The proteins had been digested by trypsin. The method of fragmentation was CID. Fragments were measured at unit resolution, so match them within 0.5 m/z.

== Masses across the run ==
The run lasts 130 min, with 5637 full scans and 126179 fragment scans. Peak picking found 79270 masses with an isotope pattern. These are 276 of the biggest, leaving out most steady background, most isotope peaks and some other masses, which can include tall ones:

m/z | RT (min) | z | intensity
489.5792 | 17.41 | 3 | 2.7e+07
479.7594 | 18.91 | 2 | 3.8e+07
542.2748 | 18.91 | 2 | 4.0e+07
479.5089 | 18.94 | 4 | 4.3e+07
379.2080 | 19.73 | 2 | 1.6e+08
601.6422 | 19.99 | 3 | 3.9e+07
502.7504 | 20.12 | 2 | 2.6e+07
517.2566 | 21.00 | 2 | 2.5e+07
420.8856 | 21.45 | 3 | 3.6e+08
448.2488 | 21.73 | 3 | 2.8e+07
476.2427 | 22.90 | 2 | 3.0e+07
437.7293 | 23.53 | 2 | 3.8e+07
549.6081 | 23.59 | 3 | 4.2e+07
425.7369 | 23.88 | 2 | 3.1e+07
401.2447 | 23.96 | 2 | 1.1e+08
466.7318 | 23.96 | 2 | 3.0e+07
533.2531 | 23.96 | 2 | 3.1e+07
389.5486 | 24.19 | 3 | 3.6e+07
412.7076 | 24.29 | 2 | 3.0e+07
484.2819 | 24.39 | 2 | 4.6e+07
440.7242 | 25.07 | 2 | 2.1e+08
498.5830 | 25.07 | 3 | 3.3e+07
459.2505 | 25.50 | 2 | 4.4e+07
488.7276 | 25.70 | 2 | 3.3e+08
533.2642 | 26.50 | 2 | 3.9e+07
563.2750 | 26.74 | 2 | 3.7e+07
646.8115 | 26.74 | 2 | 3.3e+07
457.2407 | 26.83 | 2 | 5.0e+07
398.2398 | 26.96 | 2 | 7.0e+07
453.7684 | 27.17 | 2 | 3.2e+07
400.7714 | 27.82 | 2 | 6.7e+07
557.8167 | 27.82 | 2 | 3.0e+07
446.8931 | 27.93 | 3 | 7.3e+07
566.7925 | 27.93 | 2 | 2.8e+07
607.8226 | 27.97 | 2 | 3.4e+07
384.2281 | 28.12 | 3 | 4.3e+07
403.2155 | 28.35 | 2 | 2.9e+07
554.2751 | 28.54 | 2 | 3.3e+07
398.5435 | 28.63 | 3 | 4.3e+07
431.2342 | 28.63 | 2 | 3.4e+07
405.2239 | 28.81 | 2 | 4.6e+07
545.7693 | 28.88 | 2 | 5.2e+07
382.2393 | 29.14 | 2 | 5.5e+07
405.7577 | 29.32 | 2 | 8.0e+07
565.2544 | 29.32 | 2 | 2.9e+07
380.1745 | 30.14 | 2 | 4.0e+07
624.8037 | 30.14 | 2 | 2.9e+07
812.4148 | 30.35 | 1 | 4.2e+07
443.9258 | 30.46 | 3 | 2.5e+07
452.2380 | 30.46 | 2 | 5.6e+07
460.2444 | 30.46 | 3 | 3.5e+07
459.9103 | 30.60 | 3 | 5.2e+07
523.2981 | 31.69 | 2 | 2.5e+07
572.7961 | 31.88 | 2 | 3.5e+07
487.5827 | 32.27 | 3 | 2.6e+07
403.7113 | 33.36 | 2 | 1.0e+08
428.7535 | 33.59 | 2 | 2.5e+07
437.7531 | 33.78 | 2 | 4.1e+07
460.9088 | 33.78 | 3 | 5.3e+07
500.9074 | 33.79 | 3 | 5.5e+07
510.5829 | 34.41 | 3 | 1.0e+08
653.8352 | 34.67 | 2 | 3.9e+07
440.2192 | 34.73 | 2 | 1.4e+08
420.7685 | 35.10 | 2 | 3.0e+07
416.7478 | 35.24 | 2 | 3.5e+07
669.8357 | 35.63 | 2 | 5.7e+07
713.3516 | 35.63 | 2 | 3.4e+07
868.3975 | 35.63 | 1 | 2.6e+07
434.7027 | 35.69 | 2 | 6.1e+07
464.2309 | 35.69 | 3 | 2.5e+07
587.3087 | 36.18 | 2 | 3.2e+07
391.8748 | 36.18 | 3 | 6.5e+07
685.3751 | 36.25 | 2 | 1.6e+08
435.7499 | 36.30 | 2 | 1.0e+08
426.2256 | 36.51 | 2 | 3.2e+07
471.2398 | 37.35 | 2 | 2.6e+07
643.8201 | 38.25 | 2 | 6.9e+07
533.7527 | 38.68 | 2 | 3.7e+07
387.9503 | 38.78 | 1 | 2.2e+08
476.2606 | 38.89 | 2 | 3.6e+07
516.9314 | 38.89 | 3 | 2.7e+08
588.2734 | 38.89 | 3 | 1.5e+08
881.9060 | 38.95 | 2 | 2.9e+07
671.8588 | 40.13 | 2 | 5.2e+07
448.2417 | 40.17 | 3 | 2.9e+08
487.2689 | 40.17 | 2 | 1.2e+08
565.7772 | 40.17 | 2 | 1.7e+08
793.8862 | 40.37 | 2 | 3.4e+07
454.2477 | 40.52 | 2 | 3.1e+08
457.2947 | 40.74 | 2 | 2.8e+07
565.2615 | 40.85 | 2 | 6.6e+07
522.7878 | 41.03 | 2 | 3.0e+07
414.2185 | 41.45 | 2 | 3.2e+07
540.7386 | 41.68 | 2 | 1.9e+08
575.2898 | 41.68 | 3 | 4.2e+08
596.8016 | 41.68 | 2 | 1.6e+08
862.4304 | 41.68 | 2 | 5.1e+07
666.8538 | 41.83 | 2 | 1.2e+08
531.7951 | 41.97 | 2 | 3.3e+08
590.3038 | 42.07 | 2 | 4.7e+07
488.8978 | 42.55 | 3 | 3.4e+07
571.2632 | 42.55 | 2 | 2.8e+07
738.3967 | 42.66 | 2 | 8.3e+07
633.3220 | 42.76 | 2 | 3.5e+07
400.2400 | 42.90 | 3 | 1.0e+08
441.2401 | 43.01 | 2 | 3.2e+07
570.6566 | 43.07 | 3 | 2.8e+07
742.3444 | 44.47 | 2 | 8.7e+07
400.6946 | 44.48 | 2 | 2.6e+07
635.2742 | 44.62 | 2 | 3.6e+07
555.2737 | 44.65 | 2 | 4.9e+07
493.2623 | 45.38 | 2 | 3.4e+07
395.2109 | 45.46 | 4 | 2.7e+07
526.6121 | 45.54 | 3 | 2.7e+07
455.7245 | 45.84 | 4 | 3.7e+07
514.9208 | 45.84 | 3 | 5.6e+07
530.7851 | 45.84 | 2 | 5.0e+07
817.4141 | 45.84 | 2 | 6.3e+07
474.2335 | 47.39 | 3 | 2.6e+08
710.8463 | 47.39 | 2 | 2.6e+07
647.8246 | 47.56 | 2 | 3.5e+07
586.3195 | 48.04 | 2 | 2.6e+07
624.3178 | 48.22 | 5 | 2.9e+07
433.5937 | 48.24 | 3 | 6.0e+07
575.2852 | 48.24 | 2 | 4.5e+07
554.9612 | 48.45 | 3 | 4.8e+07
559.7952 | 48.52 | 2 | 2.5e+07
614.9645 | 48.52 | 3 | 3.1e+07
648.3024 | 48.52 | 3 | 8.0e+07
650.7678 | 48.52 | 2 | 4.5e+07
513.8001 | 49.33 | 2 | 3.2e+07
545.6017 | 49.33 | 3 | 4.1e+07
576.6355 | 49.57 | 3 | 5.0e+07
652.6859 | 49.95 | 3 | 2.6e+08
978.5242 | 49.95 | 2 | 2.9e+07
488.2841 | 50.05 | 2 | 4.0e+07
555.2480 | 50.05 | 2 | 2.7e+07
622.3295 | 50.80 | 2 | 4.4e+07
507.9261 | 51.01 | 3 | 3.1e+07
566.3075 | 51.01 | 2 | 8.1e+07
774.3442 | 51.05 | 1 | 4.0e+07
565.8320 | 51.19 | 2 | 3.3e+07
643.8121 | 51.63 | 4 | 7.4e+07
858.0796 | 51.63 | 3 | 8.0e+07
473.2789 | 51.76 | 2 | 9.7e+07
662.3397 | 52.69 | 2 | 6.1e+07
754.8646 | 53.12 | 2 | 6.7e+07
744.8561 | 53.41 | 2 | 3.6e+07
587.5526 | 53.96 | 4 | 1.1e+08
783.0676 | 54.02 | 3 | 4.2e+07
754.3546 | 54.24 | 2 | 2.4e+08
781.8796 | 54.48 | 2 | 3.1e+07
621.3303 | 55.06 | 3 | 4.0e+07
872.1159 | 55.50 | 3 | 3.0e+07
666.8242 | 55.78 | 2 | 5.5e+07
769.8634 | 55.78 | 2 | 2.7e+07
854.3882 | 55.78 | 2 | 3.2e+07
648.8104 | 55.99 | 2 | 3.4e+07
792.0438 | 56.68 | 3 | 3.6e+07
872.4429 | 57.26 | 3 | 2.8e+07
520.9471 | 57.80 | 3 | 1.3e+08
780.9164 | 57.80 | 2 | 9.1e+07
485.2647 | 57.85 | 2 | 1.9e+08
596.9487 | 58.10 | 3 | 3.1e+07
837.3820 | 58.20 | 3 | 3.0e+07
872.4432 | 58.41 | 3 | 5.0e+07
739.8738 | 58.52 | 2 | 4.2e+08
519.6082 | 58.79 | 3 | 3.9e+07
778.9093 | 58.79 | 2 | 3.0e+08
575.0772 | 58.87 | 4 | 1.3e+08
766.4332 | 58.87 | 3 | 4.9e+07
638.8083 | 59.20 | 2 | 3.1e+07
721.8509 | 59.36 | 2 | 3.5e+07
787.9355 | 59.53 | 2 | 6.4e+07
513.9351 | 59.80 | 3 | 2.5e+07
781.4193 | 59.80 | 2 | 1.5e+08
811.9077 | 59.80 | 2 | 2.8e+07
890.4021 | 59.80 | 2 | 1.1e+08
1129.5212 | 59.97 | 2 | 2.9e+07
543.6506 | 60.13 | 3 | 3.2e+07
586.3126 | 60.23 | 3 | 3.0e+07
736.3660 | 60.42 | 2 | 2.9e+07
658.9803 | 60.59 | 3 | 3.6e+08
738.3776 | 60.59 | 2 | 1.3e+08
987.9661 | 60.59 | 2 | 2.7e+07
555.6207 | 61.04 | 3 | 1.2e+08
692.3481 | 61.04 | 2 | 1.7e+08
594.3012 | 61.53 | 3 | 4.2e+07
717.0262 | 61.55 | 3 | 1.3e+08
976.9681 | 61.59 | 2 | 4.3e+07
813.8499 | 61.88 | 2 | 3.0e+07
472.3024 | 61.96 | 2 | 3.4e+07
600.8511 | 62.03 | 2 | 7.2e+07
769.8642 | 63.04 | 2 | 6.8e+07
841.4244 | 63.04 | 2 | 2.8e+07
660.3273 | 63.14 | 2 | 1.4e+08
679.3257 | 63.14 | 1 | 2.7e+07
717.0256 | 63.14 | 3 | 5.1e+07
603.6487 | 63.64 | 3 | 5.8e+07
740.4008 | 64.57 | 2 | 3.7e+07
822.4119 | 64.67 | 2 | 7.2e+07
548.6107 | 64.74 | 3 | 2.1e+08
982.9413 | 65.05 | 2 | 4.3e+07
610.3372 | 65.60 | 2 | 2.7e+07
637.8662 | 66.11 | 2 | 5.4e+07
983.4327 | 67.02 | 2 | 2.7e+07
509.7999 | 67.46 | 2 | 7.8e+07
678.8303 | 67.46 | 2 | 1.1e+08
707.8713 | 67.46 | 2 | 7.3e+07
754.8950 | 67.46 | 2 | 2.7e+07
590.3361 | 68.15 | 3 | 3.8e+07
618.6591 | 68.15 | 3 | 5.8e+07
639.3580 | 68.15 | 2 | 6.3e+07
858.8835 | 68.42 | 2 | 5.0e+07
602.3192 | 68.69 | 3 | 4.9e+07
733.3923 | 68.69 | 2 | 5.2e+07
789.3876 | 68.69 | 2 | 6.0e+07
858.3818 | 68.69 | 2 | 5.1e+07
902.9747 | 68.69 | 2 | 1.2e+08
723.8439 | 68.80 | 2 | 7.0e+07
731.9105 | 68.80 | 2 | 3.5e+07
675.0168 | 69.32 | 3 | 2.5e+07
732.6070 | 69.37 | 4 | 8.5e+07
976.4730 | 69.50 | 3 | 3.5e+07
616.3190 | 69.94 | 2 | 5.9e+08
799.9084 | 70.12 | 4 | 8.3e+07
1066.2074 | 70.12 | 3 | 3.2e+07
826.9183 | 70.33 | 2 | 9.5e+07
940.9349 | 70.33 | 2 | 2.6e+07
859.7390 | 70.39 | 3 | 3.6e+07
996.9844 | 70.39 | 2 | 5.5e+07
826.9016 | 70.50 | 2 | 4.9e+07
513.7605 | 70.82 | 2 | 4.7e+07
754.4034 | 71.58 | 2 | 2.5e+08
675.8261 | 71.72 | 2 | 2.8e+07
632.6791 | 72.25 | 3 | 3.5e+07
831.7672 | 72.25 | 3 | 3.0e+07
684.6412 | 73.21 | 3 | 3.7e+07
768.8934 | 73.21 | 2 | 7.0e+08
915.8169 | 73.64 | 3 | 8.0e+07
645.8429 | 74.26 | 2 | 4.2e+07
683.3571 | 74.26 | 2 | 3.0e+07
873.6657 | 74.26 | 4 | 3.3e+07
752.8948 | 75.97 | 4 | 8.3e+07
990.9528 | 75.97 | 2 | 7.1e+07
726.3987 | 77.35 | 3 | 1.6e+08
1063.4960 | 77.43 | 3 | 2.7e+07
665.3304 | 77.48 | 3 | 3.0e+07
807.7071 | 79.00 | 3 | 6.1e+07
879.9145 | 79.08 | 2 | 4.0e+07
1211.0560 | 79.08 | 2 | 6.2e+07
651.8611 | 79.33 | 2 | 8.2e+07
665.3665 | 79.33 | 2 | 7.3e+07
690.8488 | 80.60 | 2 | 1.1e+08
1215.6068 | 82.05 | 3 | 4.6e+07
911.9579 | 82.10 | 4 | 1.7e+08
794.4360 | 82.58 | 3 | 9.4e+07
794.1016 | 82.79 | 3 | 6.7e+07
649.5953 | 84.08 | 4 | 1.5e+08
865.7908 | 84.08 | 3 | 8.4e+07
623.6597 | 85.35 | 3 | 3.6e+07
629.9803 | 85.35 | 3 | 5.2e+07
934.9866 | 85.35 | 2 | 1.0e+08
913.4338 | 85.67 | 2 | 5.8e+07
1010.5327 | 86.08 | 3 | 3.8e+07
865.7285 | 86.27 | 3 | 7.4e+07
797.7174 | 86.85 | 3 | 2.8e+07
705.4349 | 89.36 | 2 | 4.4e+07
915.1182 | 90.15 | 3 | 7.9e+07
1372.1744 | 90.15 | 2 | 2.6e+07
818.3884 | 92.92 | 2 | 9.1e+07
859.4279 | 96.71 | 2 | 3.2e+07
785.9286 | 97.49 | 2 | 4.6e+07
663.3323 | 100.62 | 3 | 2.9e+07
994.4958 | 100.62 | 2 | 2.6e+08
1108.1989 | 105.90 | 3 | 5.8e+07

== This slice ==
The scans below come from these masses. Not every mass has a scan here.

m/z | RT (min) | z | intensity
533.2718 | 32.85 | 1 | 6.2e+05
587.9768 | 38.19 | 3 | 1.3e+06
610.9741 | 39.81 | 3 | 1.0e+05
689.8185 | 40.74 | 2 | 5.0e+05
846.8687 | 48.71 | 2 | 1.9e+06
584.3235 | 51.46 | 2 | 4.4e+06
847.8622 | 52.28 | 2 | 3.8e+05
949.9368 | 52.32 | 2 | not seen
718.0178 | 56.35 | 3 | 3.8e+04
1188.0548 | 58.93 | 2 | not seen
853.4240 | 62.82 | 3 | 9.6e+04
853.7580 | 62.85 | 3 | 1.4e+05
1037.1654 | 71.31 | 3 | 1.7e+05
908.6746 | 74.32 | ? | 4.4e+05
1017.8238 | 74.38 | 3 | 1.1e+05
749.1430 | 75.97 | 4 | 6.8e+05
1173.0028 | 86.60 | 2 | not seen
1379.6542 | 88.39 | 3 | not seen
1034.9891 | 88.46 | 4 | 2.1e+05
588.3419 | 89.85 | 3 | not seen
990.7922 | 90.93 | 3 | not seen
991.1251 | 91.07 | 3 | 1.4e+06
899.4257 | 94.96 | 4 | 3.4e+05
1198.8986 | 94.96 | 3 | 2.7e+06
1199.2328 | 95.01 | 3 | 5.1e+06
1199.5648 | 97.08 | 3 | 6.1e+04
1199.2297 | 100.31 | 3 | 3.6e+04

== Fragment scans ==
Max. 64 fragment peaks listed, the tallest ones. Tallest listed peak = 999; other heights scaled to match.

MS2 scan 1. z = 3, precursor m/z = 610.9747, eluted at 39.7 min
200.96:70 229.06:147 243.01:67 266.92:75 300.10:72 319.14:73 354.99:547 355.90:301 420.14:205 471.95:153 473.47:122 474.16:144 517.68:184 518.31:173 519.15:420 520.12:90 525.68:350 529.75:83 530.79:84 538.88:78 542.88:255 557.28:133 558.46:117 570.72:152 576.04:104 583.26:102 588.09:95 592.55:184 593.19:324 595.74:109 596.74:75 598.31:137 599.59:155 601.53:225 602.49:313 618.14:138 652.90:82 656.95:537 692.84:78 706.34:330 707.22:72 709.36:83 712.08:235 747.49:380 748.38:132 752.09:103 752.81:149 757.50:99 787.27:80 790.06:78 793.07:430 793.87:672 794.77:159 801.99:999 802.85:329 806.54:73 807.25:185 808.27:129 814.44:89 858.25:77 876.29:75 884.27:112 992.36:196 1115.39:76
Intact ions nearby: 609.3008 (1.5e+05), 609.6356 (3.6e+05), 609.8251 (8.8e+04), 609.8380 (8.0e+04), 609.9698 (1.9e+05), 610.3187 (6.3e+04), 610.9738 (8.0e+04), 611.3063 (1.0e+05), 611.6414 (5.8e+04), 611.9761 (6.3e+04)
Peptide call: VEVVRDGEAEEVVTN[Deamidated]GK - highly likely, 95%
Ions assigned:
y15²⁺	801.99
b12²⁺	656.95
y5	519.15
y7	747.49
b13²⁺	706.34
b10²⁺	542.88
y4	420.14
y14²⁺	752.81
b2	229.06
y9²⁺	474.16
y6	618.14
b11-H2O²⁺	598.31
y7 M+1	748.38
b8	884.27
b5	583.26
y5 M+1	520.12
b15²⁺	814.44
y10²⁺	538.88
y11-H2O	1115.39
y8	876.29
y3	319.14
a3	300.10
a2	200.96

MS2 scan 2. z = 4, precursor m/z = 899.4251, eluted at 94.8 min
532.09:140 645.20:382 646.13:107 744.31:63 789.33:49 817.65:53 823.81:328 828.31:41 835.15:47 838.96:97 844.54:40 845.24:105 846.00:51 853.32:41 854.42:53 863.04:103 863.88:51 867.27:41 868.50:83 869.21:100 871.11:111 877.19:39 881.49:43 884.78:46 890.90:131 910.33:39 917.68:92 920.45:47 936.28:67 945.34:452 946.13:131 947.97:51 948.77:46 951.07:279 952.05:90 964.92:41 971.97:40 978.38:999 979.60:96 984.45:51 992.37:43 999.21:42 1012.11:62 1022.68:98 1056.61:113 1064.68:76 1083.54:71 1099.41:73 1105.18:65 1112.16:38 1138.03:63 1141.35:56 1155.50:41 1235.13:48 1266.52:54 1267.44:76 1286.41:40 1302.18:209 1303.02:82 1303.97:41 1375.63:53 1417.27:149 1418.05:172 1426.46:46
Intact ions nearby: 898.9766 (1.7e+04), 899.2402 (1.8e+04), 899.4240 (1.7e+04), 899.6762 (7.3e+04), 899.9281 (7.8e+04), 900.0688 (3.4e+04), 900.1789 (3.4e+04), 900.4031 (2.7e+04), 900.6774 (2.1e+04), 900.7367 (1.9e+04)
Peptide call: AGAEGSSNVFSMFDQTQIQEFKEAFTVIDQNR - highly likely, 90%
Ions assigned:
y5	645.20
b24²⁺	1302.18
b26-H2O²⁺	1417.27
y4	532.09
y5 M+1	646.13
y7	845.24
y14²⁺	863.04
b13-H2O	1267.44
b21²⁺	1138.03
y6	744.31
b23²⁺	1266.52
b25²⁺	1375.63
b10	920.45
y8	992.37
y7-NH3	828.31
y19²⁺	1155.50

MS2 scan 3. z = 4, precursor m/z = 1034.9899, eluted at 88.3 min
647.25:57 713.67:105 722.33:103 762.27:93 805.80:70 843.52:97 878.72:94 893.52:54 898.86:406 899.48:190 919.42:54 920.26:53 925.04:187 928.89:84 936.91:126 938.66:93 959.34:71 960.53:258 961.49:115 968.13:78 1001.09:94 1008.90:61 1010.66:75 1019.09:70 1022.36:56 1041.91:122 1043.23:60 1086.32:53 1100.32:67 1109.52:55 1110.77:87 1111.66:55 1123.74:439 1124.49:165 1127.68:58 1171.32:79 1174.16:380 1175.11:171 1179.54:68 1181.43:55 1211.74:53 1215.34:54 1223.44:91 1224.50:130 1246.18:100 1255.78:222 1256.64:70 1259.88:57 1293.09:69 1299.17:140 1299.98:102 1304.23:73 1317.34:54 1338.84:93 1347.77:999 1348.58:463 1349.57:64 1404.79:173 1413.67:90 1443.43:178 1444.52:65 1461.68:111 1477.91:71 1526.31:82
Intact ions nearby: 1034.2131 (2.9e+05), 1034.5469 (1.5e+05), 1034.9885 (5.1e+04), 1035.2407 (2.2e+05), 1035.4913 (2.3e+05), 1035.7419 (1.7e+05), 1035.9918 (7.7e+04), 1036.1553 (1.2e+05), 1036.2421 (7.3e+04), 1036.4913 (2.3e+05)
Peptide call: SPKPEEWTMENNPSYTYYAYYMYANITVLNSLRK - highly likely, 90%
Ions assigned:
y22²⁺	1347.77
y18²⁺	1123.74
y22³⁺	898.86
y19²⁺	1174.16
y16²⁺	960.53
y20²⁺	1255.78
y15²⁺	925.04
b12	1443.43
y23²⁺	1404.79
y21²⁺ or b21-H2O²⁺	1299.17
y23³⁺	936.91
y17²⁺	1041.91
y24²⁺	1461.68
b12²⁺	722.33
y14²⁺	843.52
y22-H2O²⁺	1338.84
y25²⁺	1526.31
b12 M+1	1444.52
b18²⁺	1109.52
b10	1215.34
y11-NH3	1211.74
b9	1086.32

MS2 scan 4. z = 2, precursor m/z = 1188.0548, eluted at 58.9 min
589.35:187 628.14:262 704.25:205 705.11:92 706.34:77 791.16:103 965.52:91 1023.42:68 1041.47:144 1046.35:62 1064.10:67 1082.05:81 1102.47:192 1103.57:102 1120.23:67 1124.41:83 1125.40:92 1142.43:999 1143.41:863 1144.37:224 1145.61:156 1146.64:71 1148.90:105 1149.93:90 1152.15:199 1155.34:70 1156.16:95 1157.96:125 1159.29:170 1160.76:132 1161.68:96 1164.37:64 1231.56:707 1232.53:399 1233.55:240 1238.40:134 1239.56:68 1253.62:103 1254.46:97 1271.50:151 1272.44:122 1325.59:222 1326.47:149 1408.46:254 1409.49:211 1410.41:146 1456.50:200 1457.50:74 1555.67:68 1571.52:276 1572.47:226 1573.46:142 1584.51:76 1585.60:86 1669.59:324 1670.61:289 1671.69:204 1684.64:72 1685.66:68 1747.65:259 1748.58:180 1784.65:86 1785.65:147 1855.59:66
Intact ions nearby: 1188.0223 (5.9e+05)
Peptide call: KDLYAN[Deamidated]NVMSGGTTMYPGIADR - more likely than not, 75%; alternatively KDLYANN[Deamidated]VMSGGTTMYPGIADR - less likely, 25%
The doubt is over which residue is modified.
Ions assigned (top candidate):
y16	1669.59
y16 M+1	1670.61
y6	628.14
b16	1747.65
y13	1325.59
y14	1456.50
b16 M+1	1748.58
y13 M+1	1326.47
y12	1238.40
y7	791.16
b15 M+1	1585.60
y17	1784.65
y10	1124.41
b15	1584.51
y14 M+1	1457.50
y9	1023.42
y12 M+1	1239.56
y15	1555.67
b10-NH3	1120.23
y18	1855.59
y11-NH3	1164.37

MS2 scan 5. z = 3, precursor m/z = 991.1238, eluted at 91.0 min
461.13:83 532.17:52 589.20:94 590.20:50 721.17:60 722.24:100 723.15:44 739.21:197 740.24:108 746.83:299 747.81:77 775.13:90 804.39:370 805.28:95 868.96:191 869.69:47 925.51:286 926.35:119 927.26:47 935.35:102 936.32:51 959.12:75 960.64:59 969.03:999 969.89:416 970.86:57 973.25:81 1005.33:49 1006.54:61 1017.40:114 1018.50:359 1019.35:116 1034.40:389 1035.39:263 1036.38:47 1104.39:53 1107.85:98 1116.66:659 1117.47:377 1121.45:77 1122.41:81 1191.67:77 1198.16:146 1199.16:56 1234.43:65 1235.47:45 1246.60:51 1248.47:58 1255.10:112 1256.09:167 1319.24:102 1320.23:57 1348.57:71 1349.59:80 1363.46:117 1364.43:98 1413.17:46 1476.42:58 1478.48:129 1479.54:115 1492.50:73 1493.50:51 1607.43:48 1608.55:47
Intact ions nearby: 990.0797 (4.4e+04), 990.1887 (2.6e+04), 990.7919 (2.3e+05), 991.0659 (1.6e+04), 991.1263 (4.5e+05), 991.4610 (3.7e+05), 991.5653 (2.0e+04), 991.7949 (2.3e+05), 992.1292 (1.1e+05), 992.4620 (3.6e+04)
Peptide call: SFVQNYPVVSIEDPFDQDDWGAWQK via the M+1 peak - highly likely, 85%
Ions assigned:
y16²⁺	969.03
y19²⁺	1116.66
b9	1034.40
y13²⁺	804.39
y17²⁺	1018.50
y12²⁺	746.83
y15²⁺	925.51
b9 M+1	1035.39
b6	739.21
y14²⁺	868.96
y20²⁺	1198.16
b13	1478.48
b12	1363.46
b13 M+1	1479.54
b9-NH3	1017.40
y21²⁺	1255.10
b6 M+1	740.24
b8	935.35
y22²⁺	1319.24
b6-NH3	722.24
y19-NH3²⁺ or y19-H2O²⁺	1107.85
b12 M+1	1364.43
y5	589.20
y3	461.13
b10	1121.45
y12	1492.50
b23²⁺	1348.57
b11	1234.43
b6-H2O	721.17
y10	1248.47
b10-NH3	1104.39
y4	532.17
b8 M+1	936.32
y12 M+1	1493.50
y8	1005.33
y13	1607.43
y13 M+1	1608.55
b11 M+1	1235.47
b6-NH3 M+1	723.15

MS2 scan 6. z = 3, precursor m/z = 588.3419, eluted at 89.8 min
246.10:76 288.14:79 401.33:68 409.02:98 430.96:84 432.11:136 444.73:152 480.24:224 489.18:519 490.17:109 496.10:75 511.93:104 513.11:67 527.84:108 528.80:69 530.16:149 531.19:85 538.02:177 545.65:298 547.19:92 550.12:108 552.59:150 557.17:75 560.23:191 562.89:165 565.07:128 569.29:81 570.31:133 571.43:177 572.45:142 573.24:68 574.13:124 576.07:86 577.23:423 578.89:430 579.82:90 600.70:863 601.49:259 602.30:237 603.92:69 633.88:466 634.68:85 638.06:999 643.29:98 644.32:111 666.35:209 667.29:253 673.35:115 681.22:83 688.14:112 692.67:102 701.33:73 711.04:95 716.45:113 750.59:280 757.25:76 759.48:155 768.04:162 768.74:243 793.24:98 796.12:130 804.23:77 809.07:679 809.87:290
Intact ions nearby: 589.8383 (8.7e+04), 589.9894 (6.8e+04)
Peptide call: HLPWALVAAMLAGSVVK - almost certain, 99%
Ions assigned:
b12²⁺	638.06
b16²⁺	809.07
y5	489.18
b9²⁺	480.24
b13²⁺	666.35
y6	560.23
b15²⁺	759.48
b8²⁺	444.73
y4	432.11
y7	673.35
y5 M+1	490.17
y15²⁺	757.25
y2	246.10

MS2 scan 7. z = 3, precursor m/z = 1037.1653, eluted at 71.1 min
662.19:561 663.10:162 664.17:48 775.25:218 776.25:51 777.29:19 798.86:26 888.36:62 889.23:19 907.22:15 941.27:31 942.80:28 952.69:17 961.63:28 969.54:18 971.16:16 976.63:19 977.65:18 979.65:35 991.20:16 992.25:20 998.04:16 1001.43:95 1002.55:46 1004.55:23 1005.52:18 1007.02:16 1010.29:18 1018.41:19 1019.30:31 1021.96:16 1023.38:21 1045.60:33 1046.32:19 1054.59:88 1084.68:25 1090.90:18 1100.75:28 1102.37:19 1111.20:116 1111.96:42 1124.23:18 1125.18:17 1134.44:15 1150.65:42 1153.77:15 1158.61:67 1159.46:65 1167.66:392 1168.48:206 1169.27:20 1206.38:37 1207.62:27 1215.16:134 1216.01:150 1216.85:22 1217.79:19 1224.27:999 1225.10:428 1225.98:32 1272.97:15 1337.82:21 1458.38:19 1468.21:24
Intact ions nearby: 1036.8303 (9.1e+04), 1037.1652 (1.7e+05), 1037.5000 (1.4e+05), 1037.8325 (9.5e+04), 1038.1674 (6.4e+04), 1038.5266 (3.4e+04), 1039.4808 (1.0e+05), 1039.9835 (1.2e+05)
Peptide call: DGVHDIPEDAQLETAENSSVIIIPEC[Carbamidomethyl]TR via the M+1 peak - highly likely, 90%
Ions assigned:
b23²⁺	1224.27
y5	662.19
b22²⁺	1167.66
y6	775.25
y5 M+1	663.10
b23-H2O²⁺	1215.16
b21²⁺	1111.20
y8	1001.43
b20²⁺	1054.59
b22-H2O²⁺	1158.61
y7	888.36
y6 M+1	776.25
y8 M+1	1002.55
b18²⁺	961.63
y7 M+1	889.23

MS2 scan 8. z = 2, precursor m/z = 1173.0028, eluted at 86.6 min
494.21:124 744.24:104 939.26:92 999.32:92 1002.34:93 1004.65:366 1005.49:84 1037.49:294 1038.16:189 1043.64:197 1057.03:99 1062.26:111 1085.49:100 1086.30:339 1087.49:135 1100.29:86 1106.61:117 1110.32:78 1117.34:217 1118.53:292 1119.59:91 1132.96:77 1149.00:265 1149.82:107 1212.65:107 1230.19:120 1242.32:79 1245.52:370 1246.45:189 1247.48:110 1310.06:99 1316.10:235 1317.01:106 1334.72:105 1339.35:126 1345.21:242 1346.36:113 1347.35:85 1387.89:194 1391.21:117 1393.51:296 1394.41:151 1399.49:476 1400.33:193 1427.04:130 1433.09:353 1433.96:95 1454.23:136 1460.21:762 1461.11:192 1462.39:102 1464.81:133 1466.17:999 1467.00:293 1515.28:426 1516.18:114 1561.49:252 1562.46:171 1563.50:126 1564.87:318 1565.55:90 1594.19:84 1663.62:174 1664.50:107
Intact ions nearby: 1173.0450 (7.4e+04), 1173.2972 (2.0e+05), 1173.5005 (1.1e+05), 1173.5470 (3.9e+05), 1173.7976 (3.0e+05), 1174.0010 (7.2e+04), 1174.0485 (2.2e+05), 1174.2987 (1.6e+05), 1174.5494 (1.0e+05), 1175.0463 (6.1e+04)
Peptide call: C[Carbamidomethyl]NEN[Deamidated]YTTDFIFNLYSEEGK - less likely, 15%; alternatively C[Carbamidomethyl]N[Deamidated]ENYTTDFIFNLYSEEGK - less likely, 15%
The doubt is over which residue is modified.
Ions assigned (top candidate):
y9	1086.30
y14	1663.62
y9 M+1	1087.49
y14 M+1	1664.50
b8	999.32
y8	939.26
b10-NH3	1242.32

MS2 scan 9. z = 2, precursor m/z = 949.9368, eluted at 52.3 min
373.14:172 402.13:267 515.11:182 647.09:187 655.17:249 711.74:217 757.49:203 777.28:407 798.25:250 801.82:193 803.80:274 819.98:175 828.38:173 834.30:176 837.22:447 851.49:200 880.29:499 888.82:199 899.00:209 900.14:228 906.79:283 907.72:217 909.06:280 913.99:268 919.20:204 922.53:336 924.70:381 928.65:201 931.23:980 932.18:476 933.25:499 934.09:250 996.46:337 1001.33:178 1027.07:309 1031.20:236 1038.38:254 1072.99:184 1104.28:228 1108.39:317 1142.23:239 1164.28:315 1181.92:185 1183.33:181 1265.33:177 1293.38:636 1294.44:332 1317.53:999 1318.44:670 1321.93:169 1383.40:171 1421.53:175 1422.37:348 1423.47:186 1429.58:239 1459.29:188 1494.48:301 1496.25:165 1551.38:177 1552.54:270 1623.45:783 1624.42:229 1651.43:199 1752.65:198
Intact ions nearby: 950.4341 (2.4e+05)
Peptide call: ILNEMRDQ[Deamidated]YEQMAEK - highly likely, 95%
Ions assigned:
b13	1623.45
b10	1293.38
y13²⁺	837.22
b10 M+1	1294.44
b9	1164.28
y8	1027.07
b12	1552.54
y9	1142.23
y11	1429.58
b13 M+1	1624.42
b14	1752.65
b10²⁺	647.09
b8	1001.33
a10	1265.33
b11	1421.53

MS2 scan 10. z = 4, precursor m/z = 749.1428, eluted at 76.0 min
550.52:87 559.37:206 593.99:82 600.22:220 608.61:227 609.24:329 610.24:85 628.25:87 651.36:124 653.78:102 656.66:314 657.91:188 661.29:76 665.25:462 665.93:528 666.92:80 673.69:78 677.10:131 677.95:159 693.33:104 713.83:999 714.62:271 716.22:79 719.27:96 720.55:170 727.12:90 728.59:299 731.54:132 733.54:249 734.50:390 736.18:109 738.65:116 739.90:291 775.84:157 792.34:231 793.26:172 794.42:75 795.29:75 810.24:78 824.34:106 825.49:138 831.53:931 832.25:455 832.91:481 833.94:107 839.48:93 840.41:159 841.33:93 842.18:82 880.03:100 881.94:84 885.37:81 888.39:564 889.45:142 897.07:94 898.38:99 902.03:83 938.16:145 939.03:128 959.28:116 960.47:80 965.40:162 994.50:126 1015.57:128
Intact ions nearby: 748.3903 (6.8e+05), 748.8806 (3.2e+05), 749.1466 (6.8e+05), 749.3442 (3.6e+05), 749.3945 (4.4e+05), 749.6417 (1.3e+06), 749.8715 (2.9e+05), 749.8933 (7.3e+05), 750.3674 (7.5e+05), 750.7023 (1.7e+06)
Peptide call: no reliable match

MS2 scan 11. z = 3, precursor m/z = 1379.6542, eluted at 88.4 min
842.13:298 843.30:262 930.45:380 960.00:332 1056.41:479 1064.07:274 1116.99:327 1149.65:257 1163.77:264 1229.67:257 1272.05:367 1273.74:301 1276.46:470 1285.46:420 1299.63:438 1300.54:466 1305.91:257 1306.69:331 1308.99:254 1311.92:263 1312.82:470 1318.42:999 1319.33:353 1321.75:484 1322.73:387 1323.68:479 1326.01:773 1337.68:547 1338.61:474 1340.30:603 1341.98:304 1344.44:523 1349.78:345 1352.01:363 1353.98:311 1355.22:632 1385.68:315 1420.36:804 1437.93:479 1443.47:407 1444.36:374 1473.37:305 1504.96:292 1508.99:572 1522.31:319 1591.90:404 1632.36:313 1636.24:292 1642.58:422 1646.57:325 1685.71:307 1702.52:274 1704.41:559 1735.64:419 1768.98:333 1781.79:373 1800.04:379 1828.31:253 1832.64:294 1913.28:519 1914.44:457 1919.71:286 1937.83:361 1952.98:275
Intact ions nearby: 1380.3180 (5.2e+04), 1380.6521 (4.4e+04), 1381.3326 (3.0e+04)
Peptide call: SPKPEEWTMENNPSYTYYAYYMYANITVLNSLRK - highly likely, 90%
Ions assigned:
y32³⁺	1318.42
b28²⁺	1704.41
y31²⁺	1913.28
y27²⁺	1642.58
y28²⁺	1735.64
b12	1443.47
y26²⁺	1591.90
y8	930.45
y29²⁺	1800.04
b12 M+1	1444.36
y14	1685.71
y13-H2O	1504.96
y16	1919.71

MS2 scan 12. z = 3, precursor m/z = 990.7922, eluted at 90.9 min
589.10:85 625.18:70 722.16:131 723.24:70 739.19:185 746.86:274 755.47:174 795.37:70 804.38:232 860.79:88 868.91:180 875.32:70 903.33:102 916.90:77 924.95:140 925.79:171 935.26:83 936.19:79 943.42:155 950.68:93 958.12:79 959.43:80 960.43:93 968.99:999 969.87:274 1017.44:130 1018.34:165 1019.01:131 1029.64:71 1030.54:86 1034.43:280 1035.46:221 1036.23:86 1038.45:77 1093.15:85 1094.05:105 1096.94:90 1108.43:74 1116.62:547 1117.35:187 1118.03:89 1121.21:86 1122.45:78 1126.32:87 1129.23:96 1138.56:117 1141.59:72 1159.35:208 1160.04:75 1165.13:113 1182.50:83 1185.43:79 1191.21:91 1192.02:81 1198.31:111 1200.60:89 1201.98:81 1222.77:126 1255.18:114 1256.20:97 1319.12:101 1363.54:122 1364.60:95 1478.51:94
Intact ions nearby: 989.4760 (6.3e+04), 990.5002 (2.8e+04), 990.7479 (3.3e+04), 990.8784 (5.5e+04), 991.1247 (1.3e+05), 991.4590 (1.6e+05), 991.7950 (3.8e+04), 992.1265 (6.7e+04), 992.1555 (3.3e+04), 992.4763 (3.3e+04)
Peptide call: SFVQNYPVVSIEDPFDQDDWGAWQK - almost certain, 99%
Ions assigned:
y16²⁺	968.99
y19²⁺	1116.62
b9	1034.43
y12²⁺	746.86
y13²⁺	804.38
b9 M+1	1035.46
b6	739.19
y14²⁺	868.91
y15²⁺	925.79
y17²⁺	1018.34
b6-NH3	722.16
b9-NH3	1017.44
b12	1363.54
y21²⁺	1255.18
y20²⁺	1198.31
y22²⁺	1319.12
b12 M+1	1364.60
b13	1478.51
y5	589.10
b8	935.26
b20-H2O²⁺	1182.50
b6-NH3 M+1	723.24
y13-H2O²⁺	795.37

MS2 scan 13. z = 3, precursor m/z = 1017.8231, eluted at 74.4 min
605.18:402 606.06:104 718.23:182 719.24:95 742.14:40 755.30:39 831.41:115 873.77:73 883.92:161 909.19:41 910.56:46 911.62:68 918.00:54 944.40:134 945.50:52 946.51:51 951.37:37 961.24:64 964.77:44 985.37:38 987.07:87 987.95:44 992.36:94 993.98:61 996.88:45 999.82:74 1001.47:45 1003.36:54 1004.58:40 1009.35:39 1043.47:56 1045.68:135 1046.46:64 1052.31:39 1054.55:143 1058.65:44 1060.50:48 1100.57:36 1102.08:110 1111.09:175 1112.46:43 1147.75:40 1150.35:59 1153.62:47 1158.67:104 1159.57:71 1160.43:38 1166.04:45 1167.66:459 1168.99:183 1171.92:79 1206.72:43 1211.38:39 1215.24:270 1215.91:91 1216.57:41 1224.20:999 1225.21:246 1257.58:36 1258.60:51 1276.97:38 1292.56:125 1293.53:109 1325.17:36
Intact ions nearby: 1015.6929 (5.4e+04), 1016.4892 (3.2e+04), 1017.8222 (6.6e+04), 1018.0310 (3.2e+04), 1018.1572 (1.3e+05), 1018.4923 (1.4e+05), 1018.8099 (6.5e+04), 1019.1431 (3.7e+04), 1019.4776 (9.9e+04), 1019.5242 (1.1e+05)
Peptide call: DGVHDIPEDAQLETAENSSVIIIPECTR - highly likely, 90%
Ions assigned:
b23²⁺	1224.20
b22²⁺	1167.66
y5	605.18
b23-H2O²⁺	1215.24
y6	718.23
b21²⁺	1111.09
b20²⁺	1054.55
y8	944.40
y7	831.41
b21-H2O²⁺	1102.08
b22-H2O²⁺	1158.67
y5 M+1	606.06
y6 M+1	719.24
y9	1043.47
b17²⁺	918.00
y8 M+1	945.50

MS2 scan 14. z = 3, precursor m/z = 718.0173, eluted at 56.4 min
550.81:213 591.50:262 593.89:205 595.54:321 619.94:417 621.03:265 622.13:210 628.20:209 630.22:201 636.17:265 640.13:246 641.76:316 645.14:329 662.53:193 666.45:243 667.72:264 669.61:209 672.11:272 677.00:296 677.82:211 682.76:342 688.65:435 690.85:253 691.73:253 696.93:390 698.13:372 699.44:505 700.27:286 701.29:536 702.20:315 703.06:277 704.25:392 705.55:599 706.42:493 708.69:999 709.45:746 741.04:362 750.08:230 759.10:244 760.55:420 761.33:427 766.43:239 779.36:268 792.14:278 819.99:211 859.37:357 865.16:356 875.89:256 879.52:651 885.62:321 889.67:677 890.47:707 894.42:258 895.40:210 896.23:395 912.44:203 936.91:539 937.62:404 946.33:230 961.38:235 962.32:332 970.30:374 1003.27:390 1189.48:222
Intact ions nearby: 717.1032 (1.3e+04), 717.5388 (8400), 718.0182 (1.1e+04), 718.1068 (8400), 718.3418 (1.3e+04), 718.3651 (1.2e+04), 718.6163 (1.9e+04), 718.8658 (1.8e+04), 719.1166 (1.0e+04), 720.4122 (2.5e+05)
Peptide call: no reliable match

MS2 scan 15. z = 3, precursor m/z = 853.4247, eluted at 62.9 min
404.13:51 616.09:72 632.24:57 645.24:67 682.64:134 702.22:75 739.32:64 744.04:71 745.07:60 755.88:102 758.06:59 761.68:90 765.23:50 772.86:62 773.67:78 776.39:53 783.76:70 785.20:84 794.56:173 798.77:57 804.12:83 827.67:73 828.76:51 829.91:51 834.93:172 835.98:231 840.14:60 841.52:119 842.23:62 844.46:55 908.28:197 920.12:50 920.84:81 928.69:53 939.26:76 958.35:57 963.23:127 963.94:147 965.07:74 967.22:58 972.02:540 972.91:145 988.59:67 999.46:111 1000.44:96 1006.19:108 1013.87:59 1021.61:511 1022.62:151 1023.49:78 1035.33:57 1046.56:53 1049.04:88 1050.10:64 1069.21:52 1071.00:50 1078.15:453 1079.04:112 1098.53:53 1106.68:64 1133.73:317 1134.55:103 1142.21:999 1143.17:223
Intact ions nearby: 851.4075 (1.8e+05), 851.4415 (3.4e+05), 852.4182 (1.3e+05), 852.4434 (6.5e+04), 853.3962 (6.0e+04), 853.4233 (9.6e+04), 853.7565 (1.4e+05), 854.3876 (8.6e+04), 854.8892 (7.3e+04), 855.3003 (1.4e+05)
Peptide call: FQQLVQQVALGTMAHC[Carbamidomethyl]QNLTDR - highly likely, 90%
Ions assigned:
y20²⁺	1142.21
y17²⁺	972.02
y18²⁺	1021.61
y19²⁺	1078.15
y16²⁺	908.28
y14²⁺	794.56
y15-H2O²⁺	834.93
b3	404.13

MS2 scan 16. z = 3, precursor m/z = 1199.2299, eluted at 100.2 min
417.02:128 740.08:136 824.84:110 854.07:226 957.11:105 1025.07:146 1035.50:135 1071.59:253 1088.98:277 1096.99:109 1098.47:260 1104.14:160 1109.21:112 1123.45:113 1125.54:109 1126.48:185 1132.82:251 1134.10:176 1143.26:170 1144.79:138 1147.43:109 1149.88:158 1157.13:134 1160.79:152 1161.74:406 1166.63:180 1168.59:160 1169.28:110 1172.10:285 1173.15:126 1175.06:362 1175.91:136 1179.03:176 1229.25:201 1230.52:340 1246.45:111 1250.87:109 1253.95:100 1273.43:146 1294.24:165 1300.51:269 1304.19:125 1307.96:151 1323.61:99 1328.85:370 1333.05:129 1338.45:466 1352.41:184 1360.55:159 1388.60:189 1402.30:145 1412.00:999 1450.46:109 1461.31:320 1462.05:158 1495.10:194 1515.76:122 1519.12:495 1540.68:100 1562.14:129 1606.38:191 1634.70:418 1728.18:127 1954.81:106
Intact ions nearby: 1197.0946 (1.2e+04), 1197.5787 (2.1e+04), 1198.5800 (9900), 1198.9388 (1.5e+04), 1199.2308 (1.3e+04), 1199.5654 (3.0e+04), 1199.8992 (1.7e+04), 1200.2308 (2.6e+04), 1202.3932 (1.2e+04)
Peptide call: AGAEGSSN[Deamidated]VFSMFDQTQIQEFKEAFTVIDQNR - less likely, 20%; alternatively AGAEGSSNVFSMFDQTQIQEFKEAFTVIDQNR via the M+1 peak - less likely, 10%; alternatively AGAEGSSNVFSMFDQTQ[Deamidated]IQEFKEAFTVIDQNR - less likely, 10%; alternatively AGAEGSSNVFSMFDQTQIQ[Deamidated]EFKEAFTVIDQNR - less likely, 10%
Ions assigned (top candidate):
y23²⁺	1412.00
y25²⁺	1519.12
y22²⁺	1338.45
y28²⁺	1634.70
y24²⁺	1461.31
y18²⁺	1098.47
y20²⁺	1229.25
y17-H2O²⁺	1025.07
y26²⁺	1562.14
y3	417.02

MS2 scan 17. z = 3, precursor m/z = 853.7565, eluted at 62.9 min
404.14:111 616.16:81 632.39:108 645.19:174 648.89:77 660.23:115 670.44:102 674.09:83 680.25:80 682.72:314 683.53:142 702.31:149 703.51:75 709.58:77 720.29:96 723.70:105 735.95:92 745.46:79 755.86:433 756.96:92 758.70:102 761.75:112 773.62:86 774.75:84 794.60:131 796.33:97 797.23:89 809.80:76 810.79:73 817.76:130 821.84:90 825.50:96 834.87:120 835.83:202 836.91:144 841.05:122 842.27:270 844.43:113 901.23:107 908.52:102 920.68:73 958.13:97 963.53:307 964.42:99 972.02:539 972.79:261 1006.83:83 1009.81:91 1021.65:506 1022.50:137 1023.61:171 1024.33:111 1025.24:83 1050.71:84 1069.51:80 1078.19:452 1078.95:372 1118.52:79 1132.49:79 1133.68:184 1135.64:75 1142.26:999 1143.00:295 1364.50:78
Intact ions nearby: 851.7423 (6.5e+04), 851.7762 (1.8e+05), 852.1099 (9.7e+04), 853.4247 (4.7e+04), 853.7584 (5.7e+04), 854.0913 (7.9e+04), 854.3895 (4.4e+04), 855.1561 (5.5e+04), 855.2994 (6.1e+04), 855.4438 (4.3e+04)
Peptide call: FQQLVQQVALGTMAHC[Carbamidomethyl]QNLTDR via the M+1 peak - less likely, 20%; alternatively FQ[Deamidated]QLVQQVALGTMAHC[Carbamidomethyl]QNLTDR - less likely, 15%; alternatively FQQLVQQVALGTMAHC[Carbamidomethyl]QN[Deamidated]LTDR - less likely, 10%; alternatively FQQ[Deamidated]LVQQVALGTMAHC[Carbamidomethyl]QNLTDR - less likely, 10%
Ions assigned (top candidate):
y20²⁺	1142.26
y17²⁺	972.02
y18²⁺	1021.65
y19²⁺	1078.19
y12²⁺	702.31
y14²⁺	794.60
b3	404.14
b14²⁺ or y13²⁺	758.70
y11²⁺	674.09
b5	616.16

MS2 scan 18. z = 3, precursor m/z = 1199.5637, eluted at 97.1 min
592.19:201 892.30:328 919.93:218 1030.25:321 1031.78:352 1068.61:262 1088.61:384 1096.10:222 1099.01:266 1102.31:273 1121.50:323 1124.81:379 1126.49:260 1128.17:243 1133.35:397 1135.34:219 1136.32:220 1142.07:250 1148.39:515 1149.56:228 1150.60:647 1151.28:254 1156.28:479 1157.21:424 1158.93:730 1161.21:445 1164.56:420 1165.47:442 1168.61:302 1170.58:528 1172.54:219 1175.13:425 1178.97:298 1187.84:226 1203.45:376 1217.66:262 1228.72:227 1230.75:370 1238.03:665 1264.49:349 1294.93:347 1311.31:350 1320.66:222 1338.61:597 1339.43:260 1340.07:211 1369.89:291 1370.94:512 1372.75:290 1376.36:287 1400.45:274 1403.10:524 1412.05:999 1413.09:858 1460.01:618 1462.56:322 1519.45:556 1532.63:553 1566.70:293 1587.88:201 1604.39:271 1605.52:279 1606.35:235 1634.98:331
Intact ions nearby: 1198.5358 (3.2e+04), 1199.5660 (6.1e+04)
Peptide call: AGAEGSSNVFSMFDQTQIQ[Deamidated]EFKEAFTVIDQNR via the M+1 peak - about even, 50%; alternatively AGAEGSSN[Deamidated]VFSMFDQTQIQEFKEAFTVIDQN[Deamidated]R - less likely, 5%; alternatively AGAEGSSN[Deamidated]VFSMFDQTQIQ[Deamidated]EFKEAFTVIDQNR - less likely, 5%
Ions assigned (top candidate):
y23²⁺	1412.05
y22²⁺	1338.61
b28²⁺	1532.63
y19²⁺	1156.28
y21²⁺	1294.93
b25²⁺	1376.36
b14	1400.45
y18²⁺	1099.01
y11	1320.66
y15²⁺	919.93

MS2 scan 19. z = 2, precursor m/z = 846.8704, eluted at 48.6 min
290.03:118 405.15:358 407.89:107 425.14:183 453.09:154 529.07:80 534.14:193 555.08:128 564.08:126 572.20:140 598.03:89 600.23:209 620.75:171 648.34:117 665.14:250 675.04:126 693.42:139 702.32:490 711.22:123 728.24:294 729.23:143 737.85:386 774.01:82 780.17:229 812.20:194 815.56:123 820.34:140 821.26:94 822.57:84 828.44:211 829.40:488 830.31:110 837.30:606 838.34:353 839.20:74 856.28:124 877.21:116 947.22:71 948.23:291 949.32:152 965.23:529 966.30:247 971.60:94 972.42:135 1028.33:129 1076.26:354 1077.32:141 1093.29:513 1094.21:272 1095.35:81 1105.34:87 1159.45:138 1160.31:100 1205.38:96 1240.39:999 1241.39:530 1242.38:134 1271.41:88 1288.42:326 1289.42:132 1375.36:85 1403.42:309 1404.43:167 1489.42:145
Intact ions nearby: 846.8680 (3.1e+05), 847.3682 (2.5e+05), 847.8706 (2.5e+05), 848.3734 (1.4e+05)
Peptide call: FAAYFQQGDMESNGK - almost certain, 99%
Ions assigned:
y11	1240.39
y8	837.30
y11 M+1	1241.39
y9	965.23
y10	1093.29
y12²⁺	702.32
y13²⁺	737.85
y4	405.15
y8 M+1	838.34
b11	1288.42
y12	1403.42
b6	728.24
y9-NH3	948.23
y10 M+1	1094.21
y6	665.14
y9 M+1	966.30
y7	780.17
b5	600.23
y5	534.14
a4	425.14
y11²⁺	620.75
y12 M+1	1404.43
b4	453.09
y9-NH3 M+1	949.32
b13	1489.42
b6 M+1	729.23
a5	572.20
b10	1159.45
b11 M+1	1289.42
b9	1028.33
b7	856.28
b6-NH3	711.22
b3	290.03
b10 M+1	1160.31
b11-NH3	1271.41
b12	1375.36
y9-H2O	947.22

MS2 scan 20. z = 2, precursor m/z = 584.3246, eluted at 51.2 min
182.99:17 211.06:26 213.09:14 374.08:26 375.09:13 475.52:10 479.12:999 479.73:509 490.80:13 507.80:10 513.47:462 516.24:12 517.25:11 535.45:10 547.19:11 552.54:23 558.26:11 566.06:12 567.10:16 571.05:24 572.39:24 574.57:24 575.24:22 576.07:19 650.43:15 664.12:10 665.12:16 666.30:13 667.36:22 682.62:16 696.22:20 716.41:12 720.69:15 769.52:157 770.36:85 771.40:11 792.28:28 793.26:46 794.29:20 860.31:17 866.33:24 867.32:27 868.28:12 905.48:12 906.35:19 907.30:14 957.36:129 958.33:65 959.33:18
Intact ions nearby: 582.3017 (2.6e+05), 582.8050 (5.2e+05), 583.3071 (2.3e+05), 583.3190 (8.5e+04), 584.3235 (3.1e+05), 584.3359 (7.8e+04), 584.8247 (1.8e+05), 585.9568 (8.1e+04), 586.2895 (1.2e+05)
Peptide call: FIIVGYVDNK - about even, 60%
Ions assigned:
b7	792.28
b3	374.08
precursor-H2O²⁺	575.24

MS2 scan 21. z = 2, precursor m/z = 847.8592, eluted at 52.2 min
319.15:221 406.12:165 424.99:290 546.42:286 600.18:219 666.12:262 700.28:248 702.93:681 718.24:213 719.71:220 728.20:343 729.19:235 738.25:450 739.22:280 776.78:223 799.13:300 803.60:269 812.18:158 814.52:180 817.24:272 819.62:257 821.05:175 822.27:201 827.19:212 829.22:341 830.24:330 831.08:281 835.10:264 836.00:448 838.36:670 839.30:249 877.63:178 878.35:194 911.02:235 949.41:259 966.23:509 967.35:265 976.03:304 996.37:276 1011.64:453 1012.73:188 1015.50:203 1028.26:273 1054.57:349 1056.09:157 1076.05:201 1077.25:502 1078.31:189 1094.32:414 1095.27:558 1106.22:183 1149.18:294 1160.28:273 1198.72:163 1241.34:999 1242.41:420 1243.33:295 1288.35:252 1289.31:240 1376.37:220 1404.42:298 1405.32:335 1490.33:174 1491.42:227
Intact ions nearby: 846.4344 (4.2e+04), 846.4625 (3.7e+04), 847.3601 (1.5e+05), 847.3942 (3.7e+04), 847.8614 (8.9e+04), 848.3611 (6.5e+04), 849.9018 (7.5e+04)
Peptide call: FAAYFQQGDMESN[Deamidated]GK via the M+1 peak - highly likely, 90%
Ions assigned:
y11	1241.34
y12²⁺	702.93
precursor-H2O²⁺	838.36
y9	966.23
y10-NH3	1077.25
y13²⁺	738.25
y11 M+1	1242.41
y10	1094.32
b6	728.20
y12	1404.42
b9	1028.26
y9 M+1	967.35
y6	666.12
b11	1288.35
a6	700.28
b11 M+1	1289.31
y3	319.15
b5	600.18
y10-NH3 M+1	1078.31
b13	1490.33
y4	406.12

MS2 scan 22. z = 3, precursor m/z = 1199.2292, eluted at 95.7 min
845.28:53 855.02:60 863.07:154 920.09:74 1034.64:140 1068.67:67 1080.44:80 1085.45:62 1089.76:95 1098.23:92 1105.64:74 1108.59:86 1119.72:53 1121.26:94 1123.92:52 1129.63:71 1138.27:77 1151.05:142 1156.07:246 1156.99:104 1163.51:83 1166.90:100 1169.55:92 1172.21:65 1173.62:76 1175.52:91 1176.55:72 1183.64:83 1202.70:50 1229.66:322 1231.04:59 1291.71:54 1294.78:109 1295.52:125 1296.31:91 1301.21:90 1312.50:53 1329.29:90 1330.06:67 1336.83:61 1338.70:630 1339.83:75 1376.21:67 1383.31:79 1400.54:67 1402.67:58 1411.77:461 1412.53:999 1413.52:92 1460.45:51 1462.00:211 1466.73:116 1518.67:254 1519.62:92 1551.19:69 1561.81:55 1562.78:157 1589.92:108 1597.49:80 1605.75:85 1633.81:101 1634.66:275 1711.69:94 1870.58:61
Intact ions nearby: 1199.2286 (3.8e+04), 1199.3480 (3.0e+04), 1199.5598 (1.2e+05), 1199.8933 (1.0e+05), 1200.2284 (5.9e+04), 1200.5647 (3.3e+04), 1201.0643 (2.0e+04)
Peptide call: AGAEGSSNVFSMFDQTQ[Deamidated]IQEFKEAFTVIDQNR - less likely, 35%; alternatively AGAEGSSNVFSMFDQTQIQ[Deamidated]EFKEAFTVIDQNR - less likely, 25%; alternatively AGAEGSSNVFSMFDQTQIQEFKEAFTVIDQN[Deamidated]R - less likely, 10%; alternatively AGAEGSSNVFSMFDQTQIQEFKEAFTVIDQ[Deamidated]NR - less likely, 10%
The doubt is over which residue is modified.
Ions assigned (top candidate):
y23²⁺	1412.53
y22²⁺	1338.70
y20²⁺	1229.66
y28²⁺	1634.66
y25²⁺	1518.67
y19²⁺	1156.07
y24²⁺	1462.00
y14²⁺	863.07
y17²⁺	1034.64
y21²⁺	1295.52
y18-H2O²⁺ or y28³⁺	1089.76
b31²⁺	1711.69
y10-NH3 or y31³⁺	1175.52
y27²⁺	1605.75
b21-H2O²⁺	1129.63
b14	1400.54
b25²⁺	1376.21
y7	845.28
b22²⁺	1202.70

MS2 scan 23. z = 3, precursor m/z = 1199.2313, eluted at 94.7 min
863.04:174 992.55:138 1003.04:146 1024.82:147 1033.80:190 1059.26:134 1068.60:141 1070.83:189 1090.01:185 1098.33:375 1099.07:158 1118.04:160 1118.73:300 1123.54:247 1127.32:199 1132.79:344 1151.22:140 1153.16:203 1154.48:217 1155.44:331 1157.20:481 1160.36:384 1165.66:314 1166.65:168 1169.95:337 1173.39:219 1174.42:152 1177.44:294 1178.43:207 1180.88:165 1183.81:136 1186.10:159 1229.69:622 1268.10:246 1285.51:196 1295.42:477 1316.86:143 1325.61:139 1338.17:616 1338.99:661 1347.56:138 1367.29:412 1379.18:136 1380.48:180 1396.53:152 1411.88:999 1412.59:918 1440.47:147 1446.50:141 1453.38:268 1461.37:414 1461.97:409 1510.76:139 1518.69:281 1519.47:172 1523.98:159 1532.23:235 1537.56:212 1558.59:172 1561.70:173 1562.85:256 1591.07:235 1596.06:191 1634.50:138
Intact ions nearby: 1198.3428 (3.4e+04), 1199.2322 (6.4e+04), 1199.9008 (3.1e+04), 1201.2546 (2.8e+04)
Peptide call: AGAEGSSNVFSMFDQTQIQEFKEAFTVIDQNR via the M+1 peak - highly likely, 85%
Ions assigned:
y23²⁺	1411.88
y22²⁺	1338.17
y24²⁺	1461.37
y18²⁺	1098.33
y29³⁺	1132.79
y19²⁺	1155.44
y25²⁺	1518.69
b28²⁺	1532.23
b13	1285.51
y14²⁺	863.04
y26²⁺	1561.70
y8	992.55

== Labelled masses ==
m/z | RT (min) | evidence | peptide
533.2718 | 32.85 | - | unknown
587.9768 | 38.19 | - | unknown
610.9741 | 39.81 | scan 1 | VEVVRDGEAEEVVTN[Deamidated]GK
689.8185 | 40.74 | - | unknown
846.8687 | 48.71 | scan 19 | FAAYFQQGDMESNGK
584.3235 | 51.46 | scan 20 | FIIVGYVDNK (uncertain)
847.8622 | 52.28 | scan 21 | FAAYFQQGDMESN[Deamidated]GK via the M+1 peak
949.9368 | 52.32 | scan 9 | ILNEMRDQ[Deamidated]YEQMAEK
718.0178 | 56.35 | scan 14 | unknown
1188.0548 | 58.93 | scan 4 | KDLYAN[Deamidated]NVMSGGTTMYPGIADR (site uncertain)
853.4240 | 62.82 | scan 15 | FQQLVQQVALGTMAHC[Carbamidomethyl]QNLTDR
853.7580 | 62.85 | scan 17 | FQQLVQQVALGTMAHC[Carbamidomethyl]QNLTDR via the M+1 peak (only a guess)
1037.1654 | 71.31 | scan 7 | DGVHDIPEDAQLETAENSSVIIIPEC[Carbamidomethyl]TR via the M+1 peak
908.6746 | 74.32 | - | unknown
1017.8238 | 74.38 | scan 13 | DGVHDIPEDAQLETAENSSVIIIPECTR
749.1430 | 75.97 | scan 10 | unknown
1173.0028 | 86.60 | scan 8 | C[Carbamidomethyl]NEN[Deamidated]YTTDFIFNLYSEEGK (only a guess)
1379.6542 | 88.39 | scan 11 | SPKPEEWTMENNPSYTYYAYYMYANITVLNSLRK
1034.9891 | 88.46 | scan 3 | SPKPEEWTMENNPSYTYYAYYMYANITVLNSLRK
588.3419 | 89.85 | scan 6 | HLPWALVAAMLAGSVVK
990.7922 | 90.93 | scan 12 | SFVQNYPVVSIEDPFDQDDWGAWQK
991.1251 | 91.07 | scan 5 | SFVQNYPVVSIEDPFDQDDWGAWQK via the M+1 peak
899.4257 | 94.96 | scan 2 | AGAEGSSNVFSMFDQTQIQEFKEAFTVIDQNR
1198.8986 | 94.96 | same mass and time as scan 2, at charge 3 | AGAEGSSNVFSMFDQTQIQEFKEAFTVIDQNR
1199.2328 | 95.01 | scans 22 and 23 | AGAEGSSNVFSMFDQTQIQEFKEAFTVIDQNR via the M+1 peak
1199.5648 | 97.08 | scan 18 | AGAEGSSNVFSMFDQTQIQ[Deamidated]EFKEAFTVIDQNR via the M+1 peak (only a guess)
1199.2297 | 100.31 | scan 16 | AGAEGSSN[Deamidated]VFSMFDQTQIQEFKEAFTVIDQNR (only a guess)